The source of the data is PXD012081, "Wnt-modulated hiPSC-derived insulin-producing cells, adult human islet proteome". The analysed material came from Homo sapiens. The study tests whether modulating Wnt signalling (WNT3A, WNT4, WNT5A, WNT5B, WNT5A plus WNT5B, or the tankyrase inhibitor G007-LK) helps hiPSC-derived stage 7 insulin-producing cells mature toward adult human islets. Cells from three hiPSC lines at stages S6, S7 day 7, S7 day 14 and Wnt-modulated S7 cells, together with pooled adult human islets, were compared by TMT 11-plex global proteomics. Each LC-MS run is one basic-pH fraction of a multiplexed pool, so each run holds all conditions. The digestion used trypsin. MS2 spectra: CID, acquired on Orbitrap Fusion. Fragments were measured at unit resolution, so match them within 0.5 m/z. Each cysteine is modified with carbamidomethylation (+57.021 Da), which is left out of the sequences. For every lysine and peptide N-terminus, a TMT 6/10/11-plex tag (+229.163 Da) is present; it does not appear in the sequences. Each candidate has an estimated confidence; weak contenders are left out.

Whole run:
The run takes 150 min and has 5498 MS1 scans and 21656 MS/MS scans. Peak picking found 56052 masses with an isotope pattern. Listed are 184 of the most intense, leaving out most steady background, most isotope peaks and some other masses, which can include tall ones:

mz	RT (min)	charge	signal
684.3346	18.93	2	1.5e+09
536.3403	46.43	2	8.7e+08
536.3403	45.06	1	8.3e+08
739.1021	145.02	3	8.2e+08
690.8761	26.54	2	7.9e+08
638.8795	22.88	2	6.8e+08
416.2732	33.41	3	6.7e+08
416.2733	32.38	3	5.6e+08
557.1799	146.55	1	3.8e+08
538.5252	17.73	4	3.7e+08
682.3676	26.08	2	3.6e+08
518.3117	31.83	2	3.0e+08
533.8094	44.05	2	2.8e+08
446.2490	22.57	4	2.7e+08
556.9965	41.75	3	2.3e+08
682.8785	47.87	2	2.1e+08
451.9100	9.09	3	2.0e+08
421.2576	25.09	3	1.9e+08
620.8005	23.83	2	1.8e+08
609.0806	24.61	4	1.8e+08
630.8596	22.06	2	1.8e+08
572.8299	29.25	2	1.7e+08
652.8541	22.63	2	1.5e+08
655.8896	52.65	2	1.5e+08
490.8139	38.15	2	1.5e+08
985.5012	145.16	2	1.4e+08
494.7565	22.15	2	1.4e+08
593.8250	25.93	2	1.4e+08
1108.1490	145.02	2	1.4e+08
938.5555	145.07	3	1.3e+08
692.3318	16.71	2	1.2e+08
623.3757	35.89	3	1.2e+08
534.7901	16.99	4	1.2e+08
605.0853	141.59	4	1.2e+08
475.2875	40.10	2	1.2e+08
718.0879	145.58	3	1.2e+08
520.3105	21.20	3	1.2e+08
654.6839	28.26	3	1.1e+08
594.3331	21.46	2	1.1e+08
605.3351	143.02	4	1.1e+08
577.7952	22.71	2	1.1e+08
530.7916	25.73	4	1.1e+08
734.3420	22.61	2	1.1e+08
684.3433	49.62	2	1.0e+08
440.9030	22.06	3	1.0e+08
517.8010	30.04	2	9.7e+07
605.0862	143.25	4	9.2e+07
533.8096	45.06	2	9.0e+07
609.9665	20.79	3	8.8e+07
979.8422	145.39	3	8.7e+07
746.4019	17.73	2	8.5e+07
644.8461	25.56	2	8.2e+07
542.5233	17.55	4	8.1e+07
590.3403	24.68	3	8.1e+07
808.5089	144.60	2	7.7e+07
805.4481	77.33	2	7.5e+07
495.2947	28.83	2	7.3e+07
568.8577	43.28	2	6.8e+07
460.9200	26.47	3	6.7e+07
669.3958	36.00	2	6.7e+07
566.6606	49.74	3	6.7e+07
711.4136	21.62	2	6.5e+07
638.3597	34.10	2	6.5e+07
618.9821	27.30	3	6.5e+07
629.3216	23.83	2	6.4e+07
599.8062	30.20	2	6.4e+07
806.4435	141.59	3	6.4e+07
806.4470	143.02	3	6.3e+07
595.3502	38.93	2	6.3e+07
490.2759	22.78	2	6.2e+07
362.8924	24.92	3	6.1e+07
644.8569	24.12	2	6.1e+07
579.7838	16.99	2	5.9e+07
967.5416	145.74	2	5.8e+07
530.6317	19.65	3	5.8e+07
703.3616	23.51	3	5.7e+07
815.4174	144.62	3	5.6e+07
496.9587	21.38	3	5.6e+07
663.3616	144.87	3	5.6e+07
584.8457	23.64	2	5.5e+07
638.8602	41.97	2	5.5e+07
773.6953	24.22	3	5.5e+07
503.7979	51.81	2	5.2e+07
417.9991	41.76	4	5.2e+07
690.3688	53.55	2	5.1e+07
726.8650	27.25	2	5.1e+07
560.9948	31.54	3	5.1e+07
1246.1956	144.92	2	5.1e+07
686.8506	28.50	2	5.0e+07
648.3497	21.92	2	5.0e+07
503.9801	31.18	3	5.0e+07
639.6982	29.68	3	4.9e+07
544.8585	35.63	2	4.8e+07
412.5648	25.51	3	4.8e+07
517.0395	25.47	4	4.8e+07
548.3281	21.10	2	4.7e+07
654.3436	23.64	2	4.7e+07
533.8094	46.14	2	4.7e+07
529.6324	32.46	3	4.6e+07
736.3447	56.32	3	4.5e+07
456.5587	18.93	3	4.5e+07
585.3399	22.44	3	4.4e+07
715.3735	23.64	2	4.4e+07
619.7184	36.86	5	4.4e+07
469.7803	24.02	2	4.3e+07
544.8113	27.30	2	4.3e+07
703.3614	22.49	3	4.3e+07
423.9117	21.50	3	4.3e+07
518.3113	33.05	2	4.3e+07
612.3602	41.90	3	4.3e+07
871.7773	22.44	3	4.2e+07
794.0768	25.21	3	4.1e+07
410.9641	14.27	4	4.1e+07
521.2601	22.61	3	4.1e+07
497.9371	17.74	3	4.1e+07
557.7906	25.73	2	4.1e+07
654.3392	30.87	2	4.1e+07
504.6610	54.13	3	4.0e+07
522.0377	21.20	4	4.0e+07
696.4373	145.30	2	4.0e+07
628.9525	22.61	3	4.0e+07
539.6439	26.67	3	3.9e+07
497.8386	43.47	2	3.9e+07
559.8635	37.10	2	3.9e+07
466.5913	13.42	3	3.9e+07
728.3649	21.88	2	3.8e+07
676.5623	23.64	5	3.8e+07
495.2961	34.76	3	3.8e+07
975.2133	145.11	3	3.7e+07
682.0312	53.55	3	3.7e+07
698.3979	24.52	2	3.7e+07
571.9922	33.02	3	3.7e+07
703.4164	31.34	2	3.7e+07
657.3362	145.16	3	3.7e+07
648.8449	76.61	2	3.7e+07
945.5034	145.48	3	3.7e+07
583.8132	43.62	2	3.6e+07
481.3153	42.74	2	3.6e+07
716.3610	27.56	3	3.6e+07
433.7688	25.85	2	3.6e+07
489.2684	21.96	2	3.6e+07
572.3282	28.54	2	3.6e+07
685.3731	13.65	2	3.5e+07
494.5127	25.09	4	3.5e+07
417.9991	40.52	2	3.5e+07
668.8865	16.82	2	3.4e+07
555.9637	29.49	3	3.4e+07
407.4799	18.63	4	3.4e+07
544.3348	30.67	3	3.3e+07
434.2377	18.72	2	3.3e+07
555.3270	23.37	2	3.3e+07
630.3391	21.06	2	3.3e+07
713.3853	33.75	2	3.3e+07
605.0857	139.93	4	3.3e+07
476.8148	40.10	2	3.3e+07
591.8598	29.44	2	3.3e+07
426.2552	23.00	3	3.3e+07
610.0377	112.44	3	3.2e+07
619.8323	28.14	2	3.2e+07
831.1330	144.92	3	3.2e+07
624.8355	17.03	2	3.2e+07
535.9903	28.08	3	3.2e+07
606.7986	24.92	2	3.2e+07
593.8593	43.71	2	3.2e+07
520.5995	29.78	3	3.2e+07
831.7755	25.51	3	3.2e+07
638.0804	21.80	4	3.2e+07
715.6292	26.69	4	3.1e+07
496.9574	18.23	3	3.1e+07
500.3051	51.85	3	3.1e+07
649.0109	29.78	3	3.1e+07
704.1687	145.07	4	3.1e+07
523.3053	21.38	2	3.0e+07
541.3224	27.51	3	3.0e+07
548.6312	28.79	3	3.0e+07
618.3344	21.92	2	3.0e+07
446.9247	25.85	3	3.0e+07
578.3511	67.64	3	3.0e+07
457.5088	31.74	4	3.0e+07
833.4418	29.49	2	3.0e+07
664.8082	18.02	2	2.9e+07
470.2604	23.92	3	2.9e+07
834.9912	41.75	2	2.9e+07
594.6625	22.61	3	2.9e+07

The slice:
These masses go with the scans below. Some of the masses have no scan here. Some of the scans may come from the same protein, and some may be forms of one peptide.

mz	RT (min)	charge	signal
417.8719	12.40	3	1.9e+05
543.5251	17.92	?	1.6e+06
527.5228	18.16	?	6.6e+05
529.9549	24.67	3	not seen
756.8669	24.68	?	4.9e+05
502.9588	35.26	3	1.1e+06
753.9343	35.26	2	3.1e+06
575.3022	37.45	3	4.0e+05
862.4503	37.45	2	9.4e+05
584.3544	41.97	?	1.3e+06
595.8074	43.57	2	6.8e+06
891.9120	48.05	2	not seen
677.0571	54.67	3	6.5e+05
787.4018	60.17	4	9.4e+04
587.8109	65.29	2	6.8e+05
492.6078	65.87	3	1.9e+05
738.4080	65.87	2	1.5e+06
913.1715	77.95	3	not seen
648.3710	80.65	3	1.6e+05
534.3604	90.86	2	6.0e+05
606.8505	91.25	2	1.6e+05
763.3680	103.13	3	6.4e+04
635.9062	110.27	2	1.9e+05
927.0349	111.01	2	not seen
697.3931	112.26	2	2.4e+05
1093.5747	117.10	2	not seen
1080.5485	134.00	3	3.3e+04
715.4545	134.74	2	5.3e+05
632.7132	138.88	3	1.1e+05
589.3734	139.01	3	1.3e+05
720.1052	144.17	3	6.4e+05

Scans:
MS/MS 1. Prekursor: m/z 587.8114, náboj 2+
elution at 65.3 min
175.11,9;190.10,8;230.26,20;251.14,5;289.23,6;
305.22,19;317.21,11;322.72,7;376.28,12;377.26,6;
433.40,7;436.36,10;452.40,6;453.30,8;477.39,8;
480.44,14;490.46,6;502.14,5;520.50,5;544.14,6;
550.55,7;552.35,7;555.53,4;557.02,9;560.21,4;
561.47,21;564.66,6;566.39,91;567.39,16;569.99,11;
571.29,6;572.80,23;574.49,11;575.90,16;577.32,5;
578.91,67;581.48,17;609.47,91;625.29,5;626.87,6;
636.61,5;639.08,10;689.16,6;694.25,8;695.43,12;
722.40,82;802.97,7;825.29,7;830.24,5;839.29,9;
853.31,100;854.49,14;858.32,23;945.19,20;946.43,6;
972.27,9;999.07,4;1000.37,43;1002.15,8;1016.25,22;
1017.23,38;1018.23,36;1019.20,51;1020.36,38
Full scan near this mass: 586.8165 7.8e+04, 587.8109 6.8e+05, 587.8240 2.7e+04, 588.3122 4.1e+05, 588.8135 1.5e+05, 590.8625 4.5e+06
Fragment annotation: y1 at 175.11; y3 at 453.30; y4 at 566.39; y5 at 695.43; y6 at 858.32; b1 at 317.21; b2 at 480.44; b3 at 609.47; b4 at 722.40; b5 at 853.31; b6 at 1000.37; y2-NH3 at 305.22; y3-NH3 at 436.36; a1 at 289.23; a2 at 452.40; a3 at 581.48; p-H2O^2 at 578.91; y4 iso1 at 567.39; b5 iso1 at 854.49
Best hit: SYEIMFR
Probability: 0.99

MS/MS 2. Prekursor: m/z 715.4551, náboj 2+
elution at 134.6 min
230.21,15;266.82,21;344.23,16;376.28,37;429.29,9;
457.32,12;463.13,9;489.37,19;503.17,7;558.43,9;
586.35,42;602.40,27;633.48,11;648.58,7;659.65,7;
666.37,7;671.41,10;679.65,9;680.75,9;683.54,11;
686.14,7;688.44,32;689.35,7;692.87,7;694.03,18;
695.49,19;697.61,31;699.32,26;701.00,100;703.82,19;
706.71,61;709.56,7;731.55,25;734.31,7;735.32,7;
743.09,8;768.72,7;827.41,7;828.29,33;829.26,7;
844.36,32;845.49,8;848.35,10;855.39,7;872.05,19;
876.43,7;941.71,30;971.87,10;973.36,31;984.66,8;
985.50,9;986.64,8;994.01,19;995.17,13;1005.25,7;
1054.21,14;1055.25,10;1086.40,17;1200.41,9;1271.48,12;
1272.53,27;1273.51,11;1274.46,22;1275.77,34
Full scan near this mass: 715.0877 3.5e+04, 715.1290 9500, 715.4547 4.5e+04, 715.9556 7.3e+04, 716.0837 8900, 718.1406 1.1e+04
Fragment annotation: y1 at 376.28; y2 at 489.37; y3 at 602.40; y4 at 731.55; y5 at 844.36; y6 at 973.36; b1 at 344.23; b2 at 457.32; b3 at 586.35; b4 at 699.32; b5 at 828.29; b6 at 941.71; y5-NH3 at 827.41; a2 at 429.29; a3 at 558.43; a4 at 671.41; p-H2O^2 at 706.71; b5 iso1 at 829.26; y5 iso1 at 845.49
Best hit: NLEIELLK
Probability: 0.99

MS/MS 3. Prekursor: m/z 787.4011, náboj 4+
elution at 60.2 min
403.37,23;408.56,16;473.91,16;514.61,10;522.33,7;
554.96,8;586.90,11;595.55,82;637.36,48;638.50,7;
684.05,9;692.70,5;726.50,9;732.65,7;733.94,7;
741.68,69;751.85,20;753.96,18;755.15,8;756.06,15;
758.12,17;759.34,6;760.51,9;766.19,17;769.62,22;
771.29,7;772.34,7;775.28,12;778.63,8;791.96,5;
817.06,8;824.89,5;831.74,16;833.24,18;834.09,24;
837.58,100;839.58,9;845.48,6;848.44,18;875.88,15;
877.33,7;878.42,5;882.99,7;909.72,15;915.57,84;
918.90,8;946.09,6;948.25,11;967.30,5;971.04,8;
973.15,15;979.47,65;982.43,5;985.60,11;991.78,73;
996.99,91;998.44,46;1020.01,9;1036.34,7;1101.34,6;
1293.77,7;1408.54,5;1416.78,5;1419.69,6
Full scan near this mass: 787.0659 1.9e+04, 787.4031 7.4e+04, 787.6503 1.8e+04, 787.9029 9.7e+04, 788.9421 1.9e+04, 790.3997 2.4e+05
Fragment annotation: y3 at 403.37; y6^2 at 473.91; y8^2 at 595.55; y10^2 at 726.50; y14^2 at 948.25; y15^2 at 991.78; y16^2 at 1020.01; y18^3 at 837.58; b2 at 522.33; b3 at 637.36; b5^2 at 554.96; b8^2 at 684.05; b9^2 at 741.68; b10^2 at 791.96; b11^2 at 848.44; b13^2 at 979.47; b15^2 at 1101.34; b18^3 at 915.57; b11-H2O^2 at 839.58; y19^3 or y5 at 875.88; b3 iso1 at 638.50
Best hit: YEDNKGSNDTIFDNEAKDVER
Probability: 0.99

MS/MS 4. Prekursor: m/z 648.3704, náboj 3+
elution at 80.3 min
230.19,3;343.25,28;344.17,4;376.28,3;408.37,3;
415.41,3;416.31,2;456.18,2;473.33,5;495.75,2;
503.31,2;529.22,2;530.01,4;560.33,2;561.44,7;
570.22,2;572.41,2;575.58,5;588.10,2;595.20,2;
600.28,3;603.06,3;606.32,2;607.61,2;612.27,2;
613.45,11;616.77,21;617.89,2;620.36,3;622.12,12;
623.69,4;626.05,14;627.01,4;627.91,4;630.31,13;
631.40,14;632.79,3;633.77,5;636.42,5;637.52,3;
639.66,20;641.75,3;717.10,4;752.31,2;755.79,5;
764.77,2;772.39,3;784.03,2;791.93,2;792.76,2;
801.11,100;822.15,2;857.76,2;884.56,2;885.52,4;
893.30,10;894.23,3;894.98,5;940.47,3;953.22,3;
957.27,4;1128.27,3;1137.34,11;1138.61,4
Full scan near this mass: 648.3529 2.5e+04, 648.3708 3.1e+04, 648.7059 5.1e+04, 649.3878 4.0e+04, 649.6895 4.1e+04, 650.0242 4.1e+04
Fragment annotation: y3 at 343.25; y7^2 at 530.01; b3 at 529.22; b5 at 772.39; b6 at 885.52; b10^2 at 801.11
Best hit: SVLDQLQDKDPAR
Probability: 0.40

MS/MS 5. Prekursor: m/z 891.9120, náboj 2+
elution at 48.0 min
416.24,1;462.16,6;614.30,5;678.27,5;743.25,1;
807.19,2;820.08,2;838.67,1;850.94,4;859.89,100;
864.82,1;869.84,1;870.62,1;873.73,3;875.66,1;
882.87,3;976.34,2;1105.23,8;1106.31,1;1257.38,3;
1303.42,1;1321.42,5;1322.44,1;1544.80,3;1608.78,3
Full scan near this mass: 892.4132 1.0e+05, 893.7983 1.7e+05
Fragment annotation: y4 at 462.16; y9 at 976.34; y10 at 1105.23; b1 at 416.24; b3 at 678.27; b4 at 807.19; b9 at 1321.42; b12 at 1608.78; b9-H2O at 1303.42; p-H2O^2 at 882.87; y10 iso1 at 1106.31; b9 iso1 at 1322.44
Best hit: WM(+15.99)DEAQSLDTADR
Probability: 0.90

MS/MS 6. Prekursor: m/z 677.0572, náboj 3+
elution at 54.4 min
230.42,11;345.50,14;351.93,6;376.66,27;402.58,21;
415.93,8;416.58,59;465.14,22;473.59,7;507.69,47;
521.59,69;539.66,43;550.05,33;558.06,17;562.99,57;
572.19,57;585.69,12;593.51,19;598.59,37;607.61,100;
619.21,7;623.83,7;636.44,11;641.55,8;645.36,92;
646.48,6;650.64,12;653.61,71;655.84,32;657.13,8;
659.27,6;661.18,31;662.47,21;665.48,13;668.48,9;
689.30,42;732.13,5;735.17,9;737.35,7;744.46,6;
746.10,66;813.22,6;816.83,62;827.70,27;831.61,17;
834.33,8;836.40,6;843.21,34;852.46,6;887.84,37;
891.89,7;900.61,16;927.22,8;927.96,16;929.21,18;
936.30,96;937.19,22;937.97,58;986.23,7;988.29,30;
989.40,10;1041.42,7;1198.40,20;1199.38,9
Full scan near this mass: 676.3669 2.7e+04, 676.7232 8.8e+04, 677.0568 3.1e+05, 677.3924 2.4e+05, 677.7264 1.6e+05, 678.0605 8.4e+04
Fragment annotation: y1 at 376.66; y2 at 539.66; y3 at 653.61; y4 at 816.83; y5 at 887.84; y10^2 at 843.21; b1 at 345.50; b2^2 at 351.93; b3 at 831.61; b3^2 at 416.58; b4^2 at 465.14; b6^2 at 572.19; b7^2 at 607.61; b8^2 at 689.30; b9^2 at 746.10; b10^2 at 827.70; y10-H2O^2 at 834.33; b9-H2O^2 at 737.35; b5^2 or y2-H2O at 521.59
Best hit: DKEPLTAYNYK
Probability: 0.99

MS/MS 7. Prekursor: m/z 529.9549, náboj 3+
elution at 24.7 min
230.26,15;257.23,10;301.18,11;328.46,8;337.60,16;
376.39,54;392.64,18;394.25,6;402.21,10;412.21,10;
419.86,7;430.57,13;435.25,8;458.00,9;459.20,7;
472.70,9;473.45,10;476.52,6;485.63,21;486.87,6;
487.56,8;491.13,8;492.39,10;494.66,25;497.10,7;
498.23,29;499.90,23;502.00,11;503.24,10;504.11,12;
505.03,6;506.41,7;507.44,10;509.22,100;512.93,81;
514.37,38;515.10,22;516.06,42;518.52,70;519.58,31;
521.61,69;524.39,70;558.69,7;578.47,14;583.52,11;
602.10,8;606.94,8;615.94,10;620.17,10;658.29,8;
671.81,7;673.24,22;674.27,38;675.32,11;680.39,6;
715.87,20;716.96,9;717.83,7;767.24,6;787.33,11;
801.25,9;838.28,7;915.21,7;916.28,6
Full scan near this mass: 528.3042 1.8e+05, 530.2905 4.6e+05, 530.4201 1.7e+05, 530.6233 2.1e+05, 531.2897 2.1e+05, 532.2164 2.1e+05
Fragment annotation: y1 at 376.39; y2^2 at 257.23; y3 at 673.24; y4 at 801.25; b4 at 514.37; b5 at 674.27; b6 at 787.33; b6^2 at 394.25; b9^2 at 606.94; y5^2 or b7^2 at 458.00; b5 iso1 at 675.32
Best hit: GVGACIQCHK
Probability: 0.99

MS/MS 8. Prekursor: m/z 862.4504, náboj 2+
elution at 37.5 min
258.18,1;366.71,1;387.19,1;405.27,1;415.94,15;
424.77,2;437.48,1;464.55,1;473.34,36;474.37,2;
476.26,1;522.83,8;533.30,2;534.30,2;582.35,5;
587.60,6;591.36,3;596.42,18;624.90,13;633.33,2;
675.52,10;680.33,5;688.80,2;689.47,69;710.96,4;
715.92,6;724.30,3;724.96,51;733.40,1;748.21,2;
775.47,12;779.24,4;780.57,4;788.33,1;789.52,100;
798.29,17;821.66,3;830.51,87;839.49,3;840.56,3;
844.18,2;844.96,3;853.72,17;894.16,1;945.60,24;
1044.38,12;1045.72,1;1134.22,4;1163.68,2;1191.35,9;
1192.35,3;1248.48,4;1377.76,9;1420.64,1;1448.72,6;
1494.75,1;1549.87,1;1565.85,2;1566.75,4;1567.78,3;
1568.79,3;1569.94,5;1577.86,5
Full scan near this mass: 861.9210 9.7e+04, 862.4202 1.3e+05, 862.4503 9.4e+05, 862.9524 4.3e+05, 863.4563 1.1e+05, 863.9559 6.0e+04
Fragment annotation: y4 at 476.26; y6 at 680.33; y7 at 779.24; b1 at 587.60; b3 at 830.51; b4 at 945.60; b5 at 1044.38; b5^2 at 522.83; b6^2 at 596.42; b7 at 1248.48; b7^2 at 624.90; b8 at 1377.76; b8^2 at 689.47; b9 at 1448.72; b9^2 at 724.96; b10 at 1577.86; b10^2 at 789.52; p-H2O^2 at 853.72
Best hit: KQN(+0.98)DVFGEAEQ
Probability: 0.95

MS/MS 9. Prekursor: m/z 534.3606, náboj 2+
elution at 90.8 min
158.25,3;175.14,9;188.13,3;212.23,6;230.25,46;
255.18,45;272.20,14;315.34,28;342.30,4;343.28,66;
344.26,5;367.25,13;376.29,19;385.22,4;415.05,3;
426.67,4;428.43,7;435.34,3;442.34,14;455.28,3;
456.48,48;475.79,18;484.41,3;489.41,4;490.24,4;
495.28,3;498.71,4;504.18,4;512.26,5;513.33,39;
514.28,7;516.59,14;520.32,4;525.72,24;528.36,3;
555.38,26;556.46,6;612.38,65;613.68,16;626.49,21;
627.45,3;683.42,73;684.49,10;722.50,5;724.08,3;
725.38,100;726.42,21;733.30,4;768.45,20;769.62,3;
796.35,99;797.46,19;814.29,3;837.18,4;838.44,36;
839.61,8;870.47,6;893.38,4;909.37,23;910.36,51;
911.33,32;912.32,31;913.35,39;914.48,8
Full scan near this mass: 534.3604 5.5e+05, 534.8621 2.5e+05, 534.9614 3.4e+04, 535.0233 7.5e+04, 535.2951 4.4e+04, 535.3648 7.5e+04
Fragment annotation: y1 at 175.14; y2 at 272.20; y3 at 385.22; y4 at 442.34; y5 at 513.33; y6 at 612.38; y7 at 725.38; b1 at 343.28; b2 at 456.48; b3 at 555.38; b4 at 626.49; b5 at 683.42; y2-NH3 at 255.18; y3-H2O at 367.25; y5-H2O at 495.28; a1 at 315.34; a2 at 428.43; y5 iso1 at 514.28; b3 iso1 at 556.46; b4 iso1 at 627.45; b5 iso1 at 684.49; y7 iso1 at 726.42
Best hit: LIVAGLPR
Probability: 0.99

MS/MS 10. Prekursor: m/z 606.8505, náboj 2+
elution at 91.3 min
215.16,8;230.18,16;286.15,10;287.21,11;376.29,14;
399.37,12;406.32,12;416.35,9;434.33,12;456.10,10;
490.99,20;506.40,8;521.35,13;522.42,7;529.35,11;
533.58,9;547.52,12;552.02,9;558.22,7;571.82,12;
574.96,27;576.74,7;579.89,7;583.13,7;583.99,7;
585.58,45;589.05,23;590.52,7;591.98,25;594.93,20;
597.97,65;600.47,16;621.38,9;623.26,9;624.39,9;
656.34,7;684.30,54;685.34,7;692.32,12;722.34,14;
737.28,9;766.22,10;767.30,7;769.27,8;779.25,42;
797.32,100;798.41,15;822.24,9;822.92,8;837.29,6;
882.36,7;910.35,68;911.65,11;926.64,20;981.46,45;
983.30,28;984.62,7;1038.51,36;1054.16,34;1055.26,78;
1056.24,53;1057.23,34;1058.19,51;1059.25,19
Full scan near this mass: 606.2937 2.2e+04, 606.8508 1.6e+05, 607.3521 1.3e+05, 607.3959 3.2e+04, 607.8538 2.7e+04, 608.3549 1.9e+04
Fragment annotation: y5 at 529.35; y6 at 692.32; y7 at 779.25; b1 at 287.21; b4 at 684.30; b5 at 797.32; b6 at 910.35; b7 at 981.46; b8 at 1038.51; y2-NH3 at 215.16; y3-NH3 at 286.15; a2 at 406.32; a4 at 656.34; a5 at 769.27; a6 at 882.36; p-H2O^2 at 597.97; b4 iso1 at 685.34; b5 iso1 at 798.41
Best hit: GFSYLLAGR
Probability: 0.99

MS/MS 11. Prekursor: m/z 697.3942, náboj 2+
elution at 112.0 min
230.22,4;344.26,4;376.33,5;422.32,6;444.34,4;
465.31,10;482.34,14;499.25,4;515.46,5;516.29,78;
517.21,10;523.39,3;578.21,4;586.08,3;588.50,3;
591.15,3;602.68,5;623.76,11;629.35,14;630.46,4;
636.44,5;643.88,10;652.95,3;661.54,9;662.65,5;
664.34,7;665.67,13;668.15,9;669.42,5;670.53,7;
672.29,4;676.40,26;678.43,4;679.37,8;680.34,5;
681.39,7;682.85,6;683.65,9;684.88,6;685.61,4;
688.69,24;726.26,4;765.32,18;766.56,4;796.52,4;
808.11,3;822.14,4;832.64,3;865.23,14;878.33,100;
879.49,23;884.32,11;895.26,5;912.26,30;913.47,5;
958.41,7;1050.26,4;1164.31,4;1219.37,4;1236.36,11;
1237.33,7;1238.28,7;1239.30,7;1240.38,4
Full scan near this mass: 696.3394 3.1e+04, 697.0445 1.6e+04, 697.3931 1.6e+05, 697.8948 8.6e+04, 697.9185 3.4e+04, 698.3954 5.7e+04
Fragment annotation: y4 at 482.34; y5 at 668.15; y6 at 765.32; y7 at 878.33; b1 at 344.26; b3 at 516.29; b4 at 629.35; b5 at 726.26; b6 at 912.26; b9 at 1219.37; y4-NH3 at 465.31; b3-NH3 at 499.25; b6-NH3 at 895.26; a6 at 884.32; b3 iso1 at 517.21; b4 iso1 at 630.46; y7 iso1 at 879.49
Best hit: NGDLPWPPLR
Probability: 0.99

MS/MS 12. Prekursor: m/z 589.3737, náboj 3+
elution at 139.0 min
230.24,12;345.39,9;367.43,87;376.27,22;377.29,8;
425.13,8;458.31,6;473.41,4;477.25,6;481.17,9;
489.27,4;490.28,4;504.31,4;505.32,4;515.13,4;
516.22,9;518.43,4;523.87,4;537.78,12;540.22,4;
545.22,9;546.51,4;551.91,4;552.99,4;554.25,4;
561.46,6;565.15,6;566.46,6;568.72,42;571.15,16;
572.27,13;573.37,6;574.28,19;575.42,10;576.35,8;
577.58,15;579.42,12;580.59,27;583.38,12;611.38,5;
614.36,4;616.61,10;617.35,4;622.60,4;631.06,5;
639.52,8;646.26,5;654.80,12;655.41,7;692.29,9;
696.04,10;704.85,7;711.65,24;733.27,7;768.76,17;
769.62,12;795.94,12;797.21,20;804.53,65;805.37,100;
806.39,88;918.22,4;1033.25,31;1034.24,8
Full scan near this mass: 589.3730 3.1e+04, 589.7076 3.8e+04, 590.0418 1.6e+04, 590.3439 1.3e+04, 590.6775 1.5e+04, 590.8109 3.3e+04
Fragment annotation: y1 at 376.27; y2^2 at 367.43; y4^2 at 481.17; y5^2 at 537.78; y6^2 at 611.38; y7^2 at 654.80; y8^2 at 711.65; b2 at 458.31; b3 at 545.22; b4 at 692.29; b5 at 805.37; b7 at 1033.25; b8^2 at 696.04; p-H2O^3 at 583.38; y1 iso1 at 377.29; b7 iso1 at 1034.24
Best hit: DLSFLLDKK
Probability: 0.99

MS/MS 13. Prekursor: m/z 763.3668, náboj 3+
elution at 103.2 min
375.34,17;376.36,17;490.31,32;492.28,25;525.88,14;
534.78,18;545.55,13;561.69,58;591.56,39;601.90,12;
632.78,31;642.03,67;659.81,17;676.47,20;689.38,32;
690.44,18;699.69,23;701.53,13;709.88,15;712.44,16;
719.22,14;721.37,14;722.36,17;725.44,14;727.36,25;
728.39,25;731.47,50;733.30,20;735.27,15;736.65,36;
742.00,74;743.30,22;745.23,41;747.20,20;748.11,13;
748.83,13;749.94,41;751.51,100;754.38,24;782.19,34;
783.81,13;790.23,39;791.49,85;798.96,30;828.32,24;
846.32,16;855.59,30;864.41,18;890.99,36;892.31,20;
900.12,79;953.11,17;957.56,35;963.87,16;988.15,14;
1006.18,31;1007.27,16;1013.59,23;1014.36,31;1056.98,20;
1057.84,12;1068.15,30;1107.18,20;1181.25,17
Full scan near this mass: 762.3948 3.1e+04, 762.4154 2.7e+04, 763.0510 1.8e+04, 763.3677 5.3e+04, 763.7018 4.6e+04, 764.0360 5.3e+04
Fragment annotation: y4 at 490.31; y6 at 689.38; y9 at 1006.18; y10 at 1107.18; b2 at 492.28; b5 at 733.30; b8 at 1068.15; b9 at 1181.25; b9^2 at 591.56; b10^2 at 642.03; b14^2 at 864.41; b15^2 at 900.12; b16^2 at 957.56; b17^2 at 1014.36; b10-H2O^2 at 632.78; b13-H2O^2 at 791.49; y13^2 or b12^2 at 749.94; y7 or b6 at 790.23; b15-H2O^2 or y8 at 890.99; y6 iso1 at 690.44; y9 iso1 at 1007.27
Best hit: DFPGSGYDLTDTTQADLSR
Probability: 0.99

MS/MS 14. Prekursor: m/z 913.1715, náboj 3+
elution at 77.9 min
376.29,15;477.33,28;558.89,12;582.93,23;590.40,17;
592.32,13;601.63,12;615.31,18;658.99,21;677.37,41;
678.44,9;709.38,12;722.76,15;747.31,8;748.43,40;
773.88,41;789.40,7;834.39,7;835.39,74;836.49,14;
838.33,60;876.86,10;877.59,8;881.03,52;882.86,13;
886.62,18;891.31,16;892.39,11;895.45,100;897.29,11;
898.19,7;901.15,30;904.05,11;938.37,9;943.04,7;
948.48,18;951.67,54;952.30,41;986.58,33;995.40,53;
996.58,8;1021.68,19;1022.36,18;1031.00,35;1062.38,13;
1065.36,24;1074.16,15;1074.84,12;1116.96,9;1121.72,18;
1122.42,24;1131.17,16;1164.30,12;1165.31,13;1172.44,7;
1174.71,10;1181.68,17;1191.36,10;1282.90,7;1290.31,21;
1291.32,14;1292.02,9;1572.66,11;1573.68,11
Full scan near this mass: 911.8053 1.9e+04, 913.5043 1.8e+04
Fragment annotation: y1 at 376.29; y2 at 477.33; y3 at 590.40; y4 at 677.37; y5 at 748.43; y6 at 835.39; y7 at 948.48; y8 at 1062.38; y15^2 at 904.05; y18^2 at 1174.71; b2 at 747.31; b6^2 at 558.89; b7^2 at 615.31; b8^2 at 658.99; b9^2 at 709.38; b10^2 at 773.88; b11^2 at 838.33; b12^2 at 895.45; b13^2 at 951.67; b14^2 at 995.40; b15^2 at 1031.00; b16^2 at 1074.84; b17^2 at 1131.17; b18^2 at 1181.68; b12-H2O^2 at 886.62; b13-H2O^2 at 943.04; b14-H2O^2 at 986.58; b18-H2O^2 at 1172.44; y4 iso1 at 678.44; y6 iso1 at 836.49
Best hit: CKPSQGLSTEENLSASITK
Probability: 0.99

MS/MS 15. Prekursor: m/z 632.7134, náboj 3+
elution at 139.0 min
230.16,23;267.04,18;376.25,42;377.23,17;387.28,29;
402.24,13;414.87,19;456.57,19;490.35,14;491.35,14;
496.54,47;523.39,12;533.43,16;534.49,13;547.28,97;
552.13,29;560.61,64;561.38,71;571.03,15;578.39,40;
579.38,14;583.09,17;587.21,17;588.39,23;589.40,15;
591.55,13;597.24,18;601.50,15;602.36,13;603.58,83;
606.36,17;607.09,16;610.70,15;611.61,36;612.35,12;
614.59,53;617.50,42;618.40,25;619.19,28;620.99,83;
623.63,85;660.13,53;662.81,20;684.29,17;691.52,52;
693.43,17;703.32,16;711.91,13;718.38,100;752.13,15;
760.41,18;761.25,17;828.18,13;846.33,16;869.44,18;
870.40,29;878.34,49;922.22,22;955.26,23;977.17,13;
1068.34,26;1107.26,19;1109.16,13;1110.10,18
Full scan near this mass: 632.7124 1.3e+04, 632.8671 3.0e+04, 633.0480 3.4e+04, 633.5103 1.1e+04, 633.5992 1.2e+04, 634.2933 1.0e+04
Fragment annotation: y1 at 376.25; y3 at 578.39; y4 at 691.52; y5^2 at 414.87; y9^2 at 607.09; b4 at 684.29; b9^2 at 603.58; b10^2 at 660.13; b11^2 at 703.32; b12-H2O^2 at 752.13; y3 iso1 at 579.38
Best hit: IILDEAALHLSDK
Probability: 0.95

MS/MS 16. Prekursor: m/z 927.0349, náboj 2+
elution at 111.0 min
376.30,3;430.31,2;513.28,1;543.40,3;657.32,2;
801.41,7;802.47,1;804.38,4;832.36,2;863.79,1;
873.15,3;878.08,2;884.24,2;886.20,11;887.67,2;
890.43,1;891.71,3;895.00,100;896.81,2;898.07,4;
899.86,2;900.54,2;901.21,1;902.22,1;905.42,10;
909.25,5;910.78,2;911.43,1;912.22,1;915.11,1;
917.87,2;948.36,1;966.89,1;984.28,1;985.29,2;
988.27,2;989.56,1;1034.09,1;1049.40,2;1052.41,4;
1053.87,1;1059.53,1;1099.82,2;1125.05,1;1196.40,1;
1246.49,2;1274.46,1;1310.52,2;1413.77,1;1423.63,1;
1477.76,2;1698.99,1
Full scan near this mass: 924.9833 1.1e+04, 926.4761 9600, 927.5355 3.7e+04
Fragment annotation: y1 at 376.30; y5 at 801.41; y9 at 1310.52; b2 at 430.31; b3 at 543.40; b4 at 657.32; b5 at 804.38; b6 at 905.42; b7 at 1052.41; b9-NH3 at 1246.49; p-H2O^2 at 917.87; y5 iso1 at 802.47
Best hit: TVINFTM(+15.99)PNTIK
Probability: 0.99

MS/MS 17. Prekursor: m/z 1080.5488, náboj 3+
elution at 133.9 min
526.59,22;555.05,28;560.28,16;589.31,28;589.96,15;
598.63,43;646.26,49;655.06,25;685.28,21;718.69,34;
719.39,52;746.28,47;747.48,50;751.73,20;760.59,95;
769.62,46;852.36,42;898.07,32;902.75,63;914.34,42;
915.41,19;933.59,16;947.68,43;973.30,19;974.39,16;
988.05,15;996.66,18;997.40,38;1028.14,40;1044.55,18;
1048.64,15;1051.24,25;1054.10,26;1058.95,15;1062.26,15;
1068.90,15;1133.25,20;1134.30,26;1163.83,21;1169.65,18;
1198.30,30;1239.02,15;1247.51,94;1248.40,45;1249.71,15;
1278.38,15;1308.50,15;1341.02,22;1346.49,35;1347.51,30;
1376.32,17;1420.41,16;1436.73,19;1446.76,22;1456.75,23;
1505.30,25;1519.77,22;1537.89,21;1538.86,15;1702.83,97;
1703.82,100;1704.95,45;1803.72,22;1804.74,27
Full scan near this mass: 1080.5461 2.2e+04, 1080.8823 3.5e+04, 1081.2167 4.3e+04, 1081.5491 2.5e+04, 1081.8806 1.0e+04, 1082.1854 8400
Fragment annotation: y6 at 560.28; y7 at 746.28; y10 at 973.30; y12 at 1247.51; y13 at 1346.49; y16 at 1702.83; y17 at 1803.72; y17^2 at 902.75; y22^2 at 1163.83; y24^2 at 1278.38; y27^2 at 1420.41; b5 at 685.28; b7 at 914.34; b8^2 at 526.59; b9^2 at 555.05; b10^2 at 598.63; b11 at 1308.50; b11^2 at 655.06; b12 at 1436.73; b12^2 at 718.69; b13 at 1537.89; b13^2 at 769.62; b15^2 at 898.07; b17^2 at 997.40; b18^2 at 1054.10; b19^2 at 1134.30; b20^2 at 1169.65; b21^2 at 1198.30; b23^2 at 1341.02; b24^2 at 1376.32; b13-H2O at 1519.77; b17-H2O^2 at 988.05; y16^2 or y24^3 at 852.36; b16^2 or y27^3 at 947.68; b7 iso1 at 915.41; y12 iso1 at 1248.40; y13 iso1 at 1347.51; b13 iso1 at 1538.86; y16 iso1 at 1703.82; y17 iso1 at 1804.74
Best hit: VAGVETQHGSIQTPCVVNCAGVWASAVGR
Probability: 0.99

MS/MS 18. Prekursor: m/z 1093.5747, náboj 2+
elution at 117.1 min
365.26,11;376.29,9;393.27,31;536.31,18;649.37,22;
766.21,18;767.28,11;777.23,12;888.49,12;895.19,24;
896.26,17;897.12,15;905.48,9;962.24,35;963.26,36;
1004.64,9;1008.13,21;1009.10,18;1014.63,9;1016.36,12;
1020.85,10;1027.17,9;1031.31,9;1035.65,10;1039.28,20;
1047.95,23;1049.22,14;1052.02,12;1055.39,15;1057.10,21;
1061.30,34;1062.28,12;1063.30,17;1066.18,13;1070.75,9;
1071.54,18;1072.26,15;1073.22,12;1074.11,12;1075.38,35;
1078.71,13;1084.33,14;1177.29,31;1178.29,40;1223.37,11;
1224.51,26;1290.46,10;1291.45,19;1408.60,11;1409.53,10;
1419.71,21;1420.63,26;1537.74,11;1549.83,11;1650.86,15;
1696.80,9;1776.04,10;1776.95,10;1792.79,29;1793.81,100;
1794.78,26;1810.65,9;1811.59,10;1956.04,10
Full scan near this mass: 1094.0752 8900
Fragment annotation: y1 at 376.29; y2 at 536.31; y3 at 649.37; y4 at 777.23; y5 at 905.48; y6 at 962.24; y8 at 1178.29; y9 at 1291.45; y10 at 1420.63; y11 at 1549.83; y12 at 1696.80; y13 at 1793.81; b1 at 393.27; b4 at 766.21; b5 at 895.19; b8 at 1224.51; b11 at 1537.74; b12 at 1650.86; b13 at 1810.65; b13-H2O at 1792.79; a1 at 365.26; y13-H2O^2 or y5-NH3 at 888.49; p-H2O^2 at 1084.33; b4 iso1 at 767.28; b5 iso1 at 896.26; y13 iso1 at 1794.78; b13 iso1 at 1811.59
Best hit: YPFEELSQ(+0.98)GQQLCK
Probability: 0.85

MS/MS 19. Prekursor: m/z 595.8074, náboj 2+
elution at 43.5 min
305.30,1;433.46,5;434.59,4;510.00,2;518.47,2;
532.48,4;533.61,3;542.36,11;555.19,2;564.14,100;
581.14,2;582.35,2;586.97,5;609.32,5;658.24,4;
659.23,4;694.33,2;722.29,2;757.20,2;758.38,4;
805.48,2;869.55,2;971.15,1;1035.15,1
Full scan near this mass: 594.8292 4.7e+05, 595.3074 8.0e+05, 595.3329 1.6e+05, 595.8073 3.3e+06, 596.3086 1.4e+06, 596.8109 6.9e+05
Compared with scan 1, the neutral mass is about 15.99 Da heavier. Shared peaks include scan 1's b3 and b4. Moved by the same mass: that scan's b5 to 869.55, y4 to 582.35.
Fragment annotation: y4 at 582.35; b3 at 609.32; b4 at 722.29; b5 at 869.55; p-H2O^2 at 586.97
Best hit: SYEIM(+15.99)FR
Probability: 0.90

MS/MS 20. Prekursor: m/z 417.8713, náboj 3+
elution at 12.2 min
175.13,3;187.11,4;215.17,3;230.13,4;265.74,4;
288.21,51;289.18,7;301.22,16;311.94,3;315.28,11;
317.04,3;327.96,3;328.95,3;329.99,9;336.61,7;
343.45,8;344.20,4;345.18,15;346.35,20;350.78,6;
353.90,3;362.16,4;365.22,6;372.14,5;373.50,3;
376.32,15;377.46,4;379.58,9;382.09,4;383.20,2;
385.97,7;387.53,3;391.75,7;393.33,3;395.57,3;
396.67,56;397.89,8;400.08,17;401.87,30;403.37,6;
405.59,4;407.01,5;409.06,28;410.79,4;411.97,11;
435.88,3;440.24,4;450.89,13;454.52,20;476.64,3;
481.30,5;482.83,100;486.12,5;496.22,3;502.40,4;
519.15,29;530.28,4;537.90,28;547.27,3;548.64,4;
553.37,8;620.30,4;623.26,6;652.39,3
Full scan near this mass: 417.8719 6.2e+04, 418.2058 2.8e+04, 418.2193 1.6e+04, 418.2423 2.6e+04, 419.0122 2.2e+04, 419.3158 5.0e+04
Fragment annotation: y1 at 175.13; y2 at 288.21; y3 at 403.37; y5 at 623.26; y7^2 at 454.52; b1 at 345.18; b3^2 at 315.28; b6^2 at 482.83; p-H2O^3 at 411.97
Best hit: DM(+15.99)HGYDIR
Probability: 0.95

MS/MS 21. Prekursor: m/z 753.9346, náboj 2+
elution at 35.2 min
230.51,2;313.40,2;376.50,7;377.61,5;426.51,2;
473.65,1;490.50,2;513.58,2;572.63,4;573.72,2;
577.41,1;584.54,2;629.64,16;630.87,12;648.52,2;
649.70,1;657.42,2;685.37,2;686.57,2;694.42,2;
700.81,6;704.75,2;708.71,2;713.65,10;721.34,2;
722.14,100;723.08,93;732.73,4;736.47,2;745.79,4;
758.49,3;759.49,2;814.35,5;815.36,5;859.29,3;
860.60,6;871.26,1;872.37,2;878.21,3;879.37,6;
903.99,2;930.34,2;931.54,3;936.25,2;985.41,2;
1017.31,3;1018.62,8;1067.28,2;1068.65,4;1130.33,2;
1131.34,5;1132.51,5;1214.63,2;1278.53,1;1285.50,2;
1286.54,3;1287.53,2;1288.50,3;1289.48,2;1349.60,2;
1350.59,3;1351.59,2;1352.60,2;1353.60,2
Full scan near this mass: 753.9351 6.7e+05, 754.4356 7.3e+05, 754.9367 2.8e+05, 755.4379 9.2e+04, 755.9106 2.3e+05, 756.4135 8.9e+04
Fragment annotation: y3 at 572.63; y4 at 629.64; y5 at 758.49; b6-H2O at 860.60
Best hit: M(+15.99)ISATEGPVK
Probability: 0.90

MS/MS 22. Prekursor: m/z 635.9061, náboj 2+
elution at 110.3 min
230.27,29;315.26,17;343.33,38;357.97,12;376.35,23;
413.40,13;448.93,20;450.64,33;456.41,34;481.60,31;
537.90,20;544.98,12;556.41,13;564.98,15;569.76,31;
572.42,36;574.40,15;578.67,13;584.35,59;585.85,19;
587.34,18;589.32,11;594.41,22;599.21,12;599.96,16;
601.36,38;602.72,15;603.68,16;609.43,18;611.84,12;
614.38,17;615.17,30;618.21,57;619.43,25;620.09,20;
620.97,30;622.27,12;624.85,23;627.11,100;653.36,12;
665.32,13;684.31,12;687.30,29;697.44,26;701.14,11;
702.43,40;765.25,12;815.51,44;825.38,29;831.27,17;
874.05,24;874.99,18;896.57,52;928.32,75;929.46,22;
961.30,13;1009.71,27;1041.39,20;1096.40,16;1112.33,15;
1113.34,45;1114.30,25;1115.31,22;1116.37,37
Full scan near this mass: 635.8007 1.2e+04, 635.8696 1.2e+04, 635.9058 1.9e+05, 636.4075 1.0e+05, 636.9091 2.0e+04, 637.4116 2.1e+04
Fragment annotation: y5 at 574.40; y6 at 687.30; y7 at 815.51; y8 at 928.32; b1 at 343.33; b2 at 456.41; b3 at 584.35; b4 at 697.44; b5 at 825.38; b6 at 896.57; b7 at 1009.71; a1 at 315.26; a3 at 556.41; p-H2O^2 at 627.11; y8 iso1 at 929.46
Best hit: LLQLQALSR
Probability: 0.99

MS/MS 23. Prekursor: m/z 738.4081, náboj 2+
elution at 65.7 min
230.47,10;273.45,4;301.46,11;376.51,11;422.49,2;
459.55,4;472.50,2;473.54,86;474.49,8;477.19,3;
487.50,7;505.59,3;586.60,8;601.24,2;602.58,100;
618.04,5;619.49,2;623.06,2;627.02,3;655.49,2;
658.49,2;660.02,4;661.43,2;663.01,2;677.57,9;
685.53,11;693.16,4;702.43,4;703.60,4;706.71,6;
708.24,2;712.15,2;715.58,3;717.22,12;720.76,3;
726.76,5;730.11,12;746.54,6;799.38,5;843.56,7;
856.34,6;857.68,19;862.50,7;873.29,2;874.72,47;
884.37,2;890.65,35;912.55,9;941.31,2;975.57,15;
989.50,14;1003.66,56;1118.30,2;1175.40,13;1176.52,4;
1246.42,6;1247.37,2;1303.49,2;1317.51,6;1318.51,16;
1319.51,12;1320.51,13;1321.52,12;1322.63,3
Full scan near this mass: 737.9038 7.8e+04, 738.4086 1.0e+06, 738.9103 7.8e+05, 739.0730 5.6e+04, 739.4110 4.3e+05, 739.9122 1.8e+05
Fragment annotation: y1 at 376.51; y2 at 473.54; y3 at 586.60; y4 at 746.54; y5 at 874.72; b1 at 301.46; b2 at 487.50; b3 at 602.58; b5 at 890.65; b6 at 1003.66; y5-NH3 at 857.68; a1 at 273.45; a2 at 459.55; y2 iso1 at 474.49
Best hit: AWDQCIPK
Probability: 0.99

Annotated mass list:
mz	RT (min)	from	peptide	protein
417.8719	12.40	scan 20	DM(+15.99)HGYDIR	SARDH
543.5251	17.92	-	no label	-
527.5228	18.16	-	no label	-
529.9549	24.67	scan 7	GVGACIQCHK	BRD1
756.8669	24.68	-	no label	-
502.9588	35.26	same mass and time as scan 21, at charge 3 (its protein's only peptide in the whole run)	M(+15.99)ISATEGPVK	MEAK7 (rests on one peptide)
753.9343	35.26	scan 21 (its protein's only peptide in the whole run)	M(+15.99)ISATEGPVK	MEAK7 (rests on one peptide)
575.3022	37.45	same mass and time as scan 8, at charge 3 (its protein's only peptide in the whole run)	KQN(+0.98)DVFGEAEQ	GDI1 (rests on one peptide)
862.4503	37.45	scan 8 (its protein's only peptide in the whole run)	KQN(+0.98)DVFGEAEQ	GDI1 (rests on one peptide)
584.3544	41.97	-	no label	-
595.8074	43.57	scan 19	SYEIM(+15.99)FR	HSPG2
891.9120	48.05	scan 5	WM(+15.99)DEAQSLDTADR	NAA16
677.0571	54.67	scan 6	DKEPLTAYNYK	MINPP1
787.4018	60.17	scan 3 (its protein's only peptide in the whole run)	YEDNKGSNDTIFDNEAKDVER	PITPNC1 (rests on one peptide)
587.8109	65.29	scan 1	SYEIMFR	HSPG2
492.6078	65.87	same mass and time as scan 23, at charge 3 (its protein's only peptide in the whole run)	AWDQCIPK	P2RX3 (rests on one peptide)
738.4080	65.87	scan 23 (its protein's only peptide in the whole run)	AWDQCIPK	P2RX3 (rests on one peptide)
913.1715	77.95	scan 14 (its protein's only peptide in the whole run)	CKPSQGLSTEENLSASITK	TAPT1 (rests on one peptide)
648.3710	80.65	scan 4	SVLDQLQDKDPAR (only a guess)	BRD1, if the peptide is right
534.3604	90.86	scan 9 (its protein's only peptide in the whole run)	LIVAGLPR	NEO1 (rests on one peptide)
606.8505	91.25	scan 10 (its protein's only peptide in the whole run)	GFSYLLAGR	PEX16 (rests on one peptide)
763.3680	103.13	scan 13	DFPGSGYDLTDTTQADLSR	LRCH2
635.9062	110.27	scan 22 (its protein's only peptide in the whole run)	LLQLQALSR	WNT10B (rests on one peptide)
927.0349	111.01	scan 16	TVINFTM(+15.99)PNTIK	DDX27
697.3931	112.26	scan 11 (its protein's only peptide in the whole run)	NGDLPWPPLR	DHFR (rests on one peptide)
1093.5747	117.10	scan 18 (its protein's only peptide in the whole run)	YPFEELSQ(+0.98)GQQLCK	FAM76B (rests on one peptide)
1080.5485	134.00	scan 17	VAGVETQHGSIQTPCVVNCAGVWASAVGR	SARDH
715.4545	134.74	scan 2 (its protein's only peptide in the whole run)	NLEIELLK	HAUS2 (rests on one peptide)
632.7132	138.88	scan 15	IILDEAALHLSDK	ATG2B
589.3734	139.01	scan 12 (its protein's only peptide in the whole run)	DLSFLLDKK	PHF2 (rests on one peptide)
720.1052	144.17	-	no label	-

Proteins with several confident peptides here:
- Scans 17 and 20: 2 peptides of Sarcosine dehydrogenase, mitochondrial (SARDH, Q9UL12). These scans cover residues 252-280 and 436-443 of its 918 residues.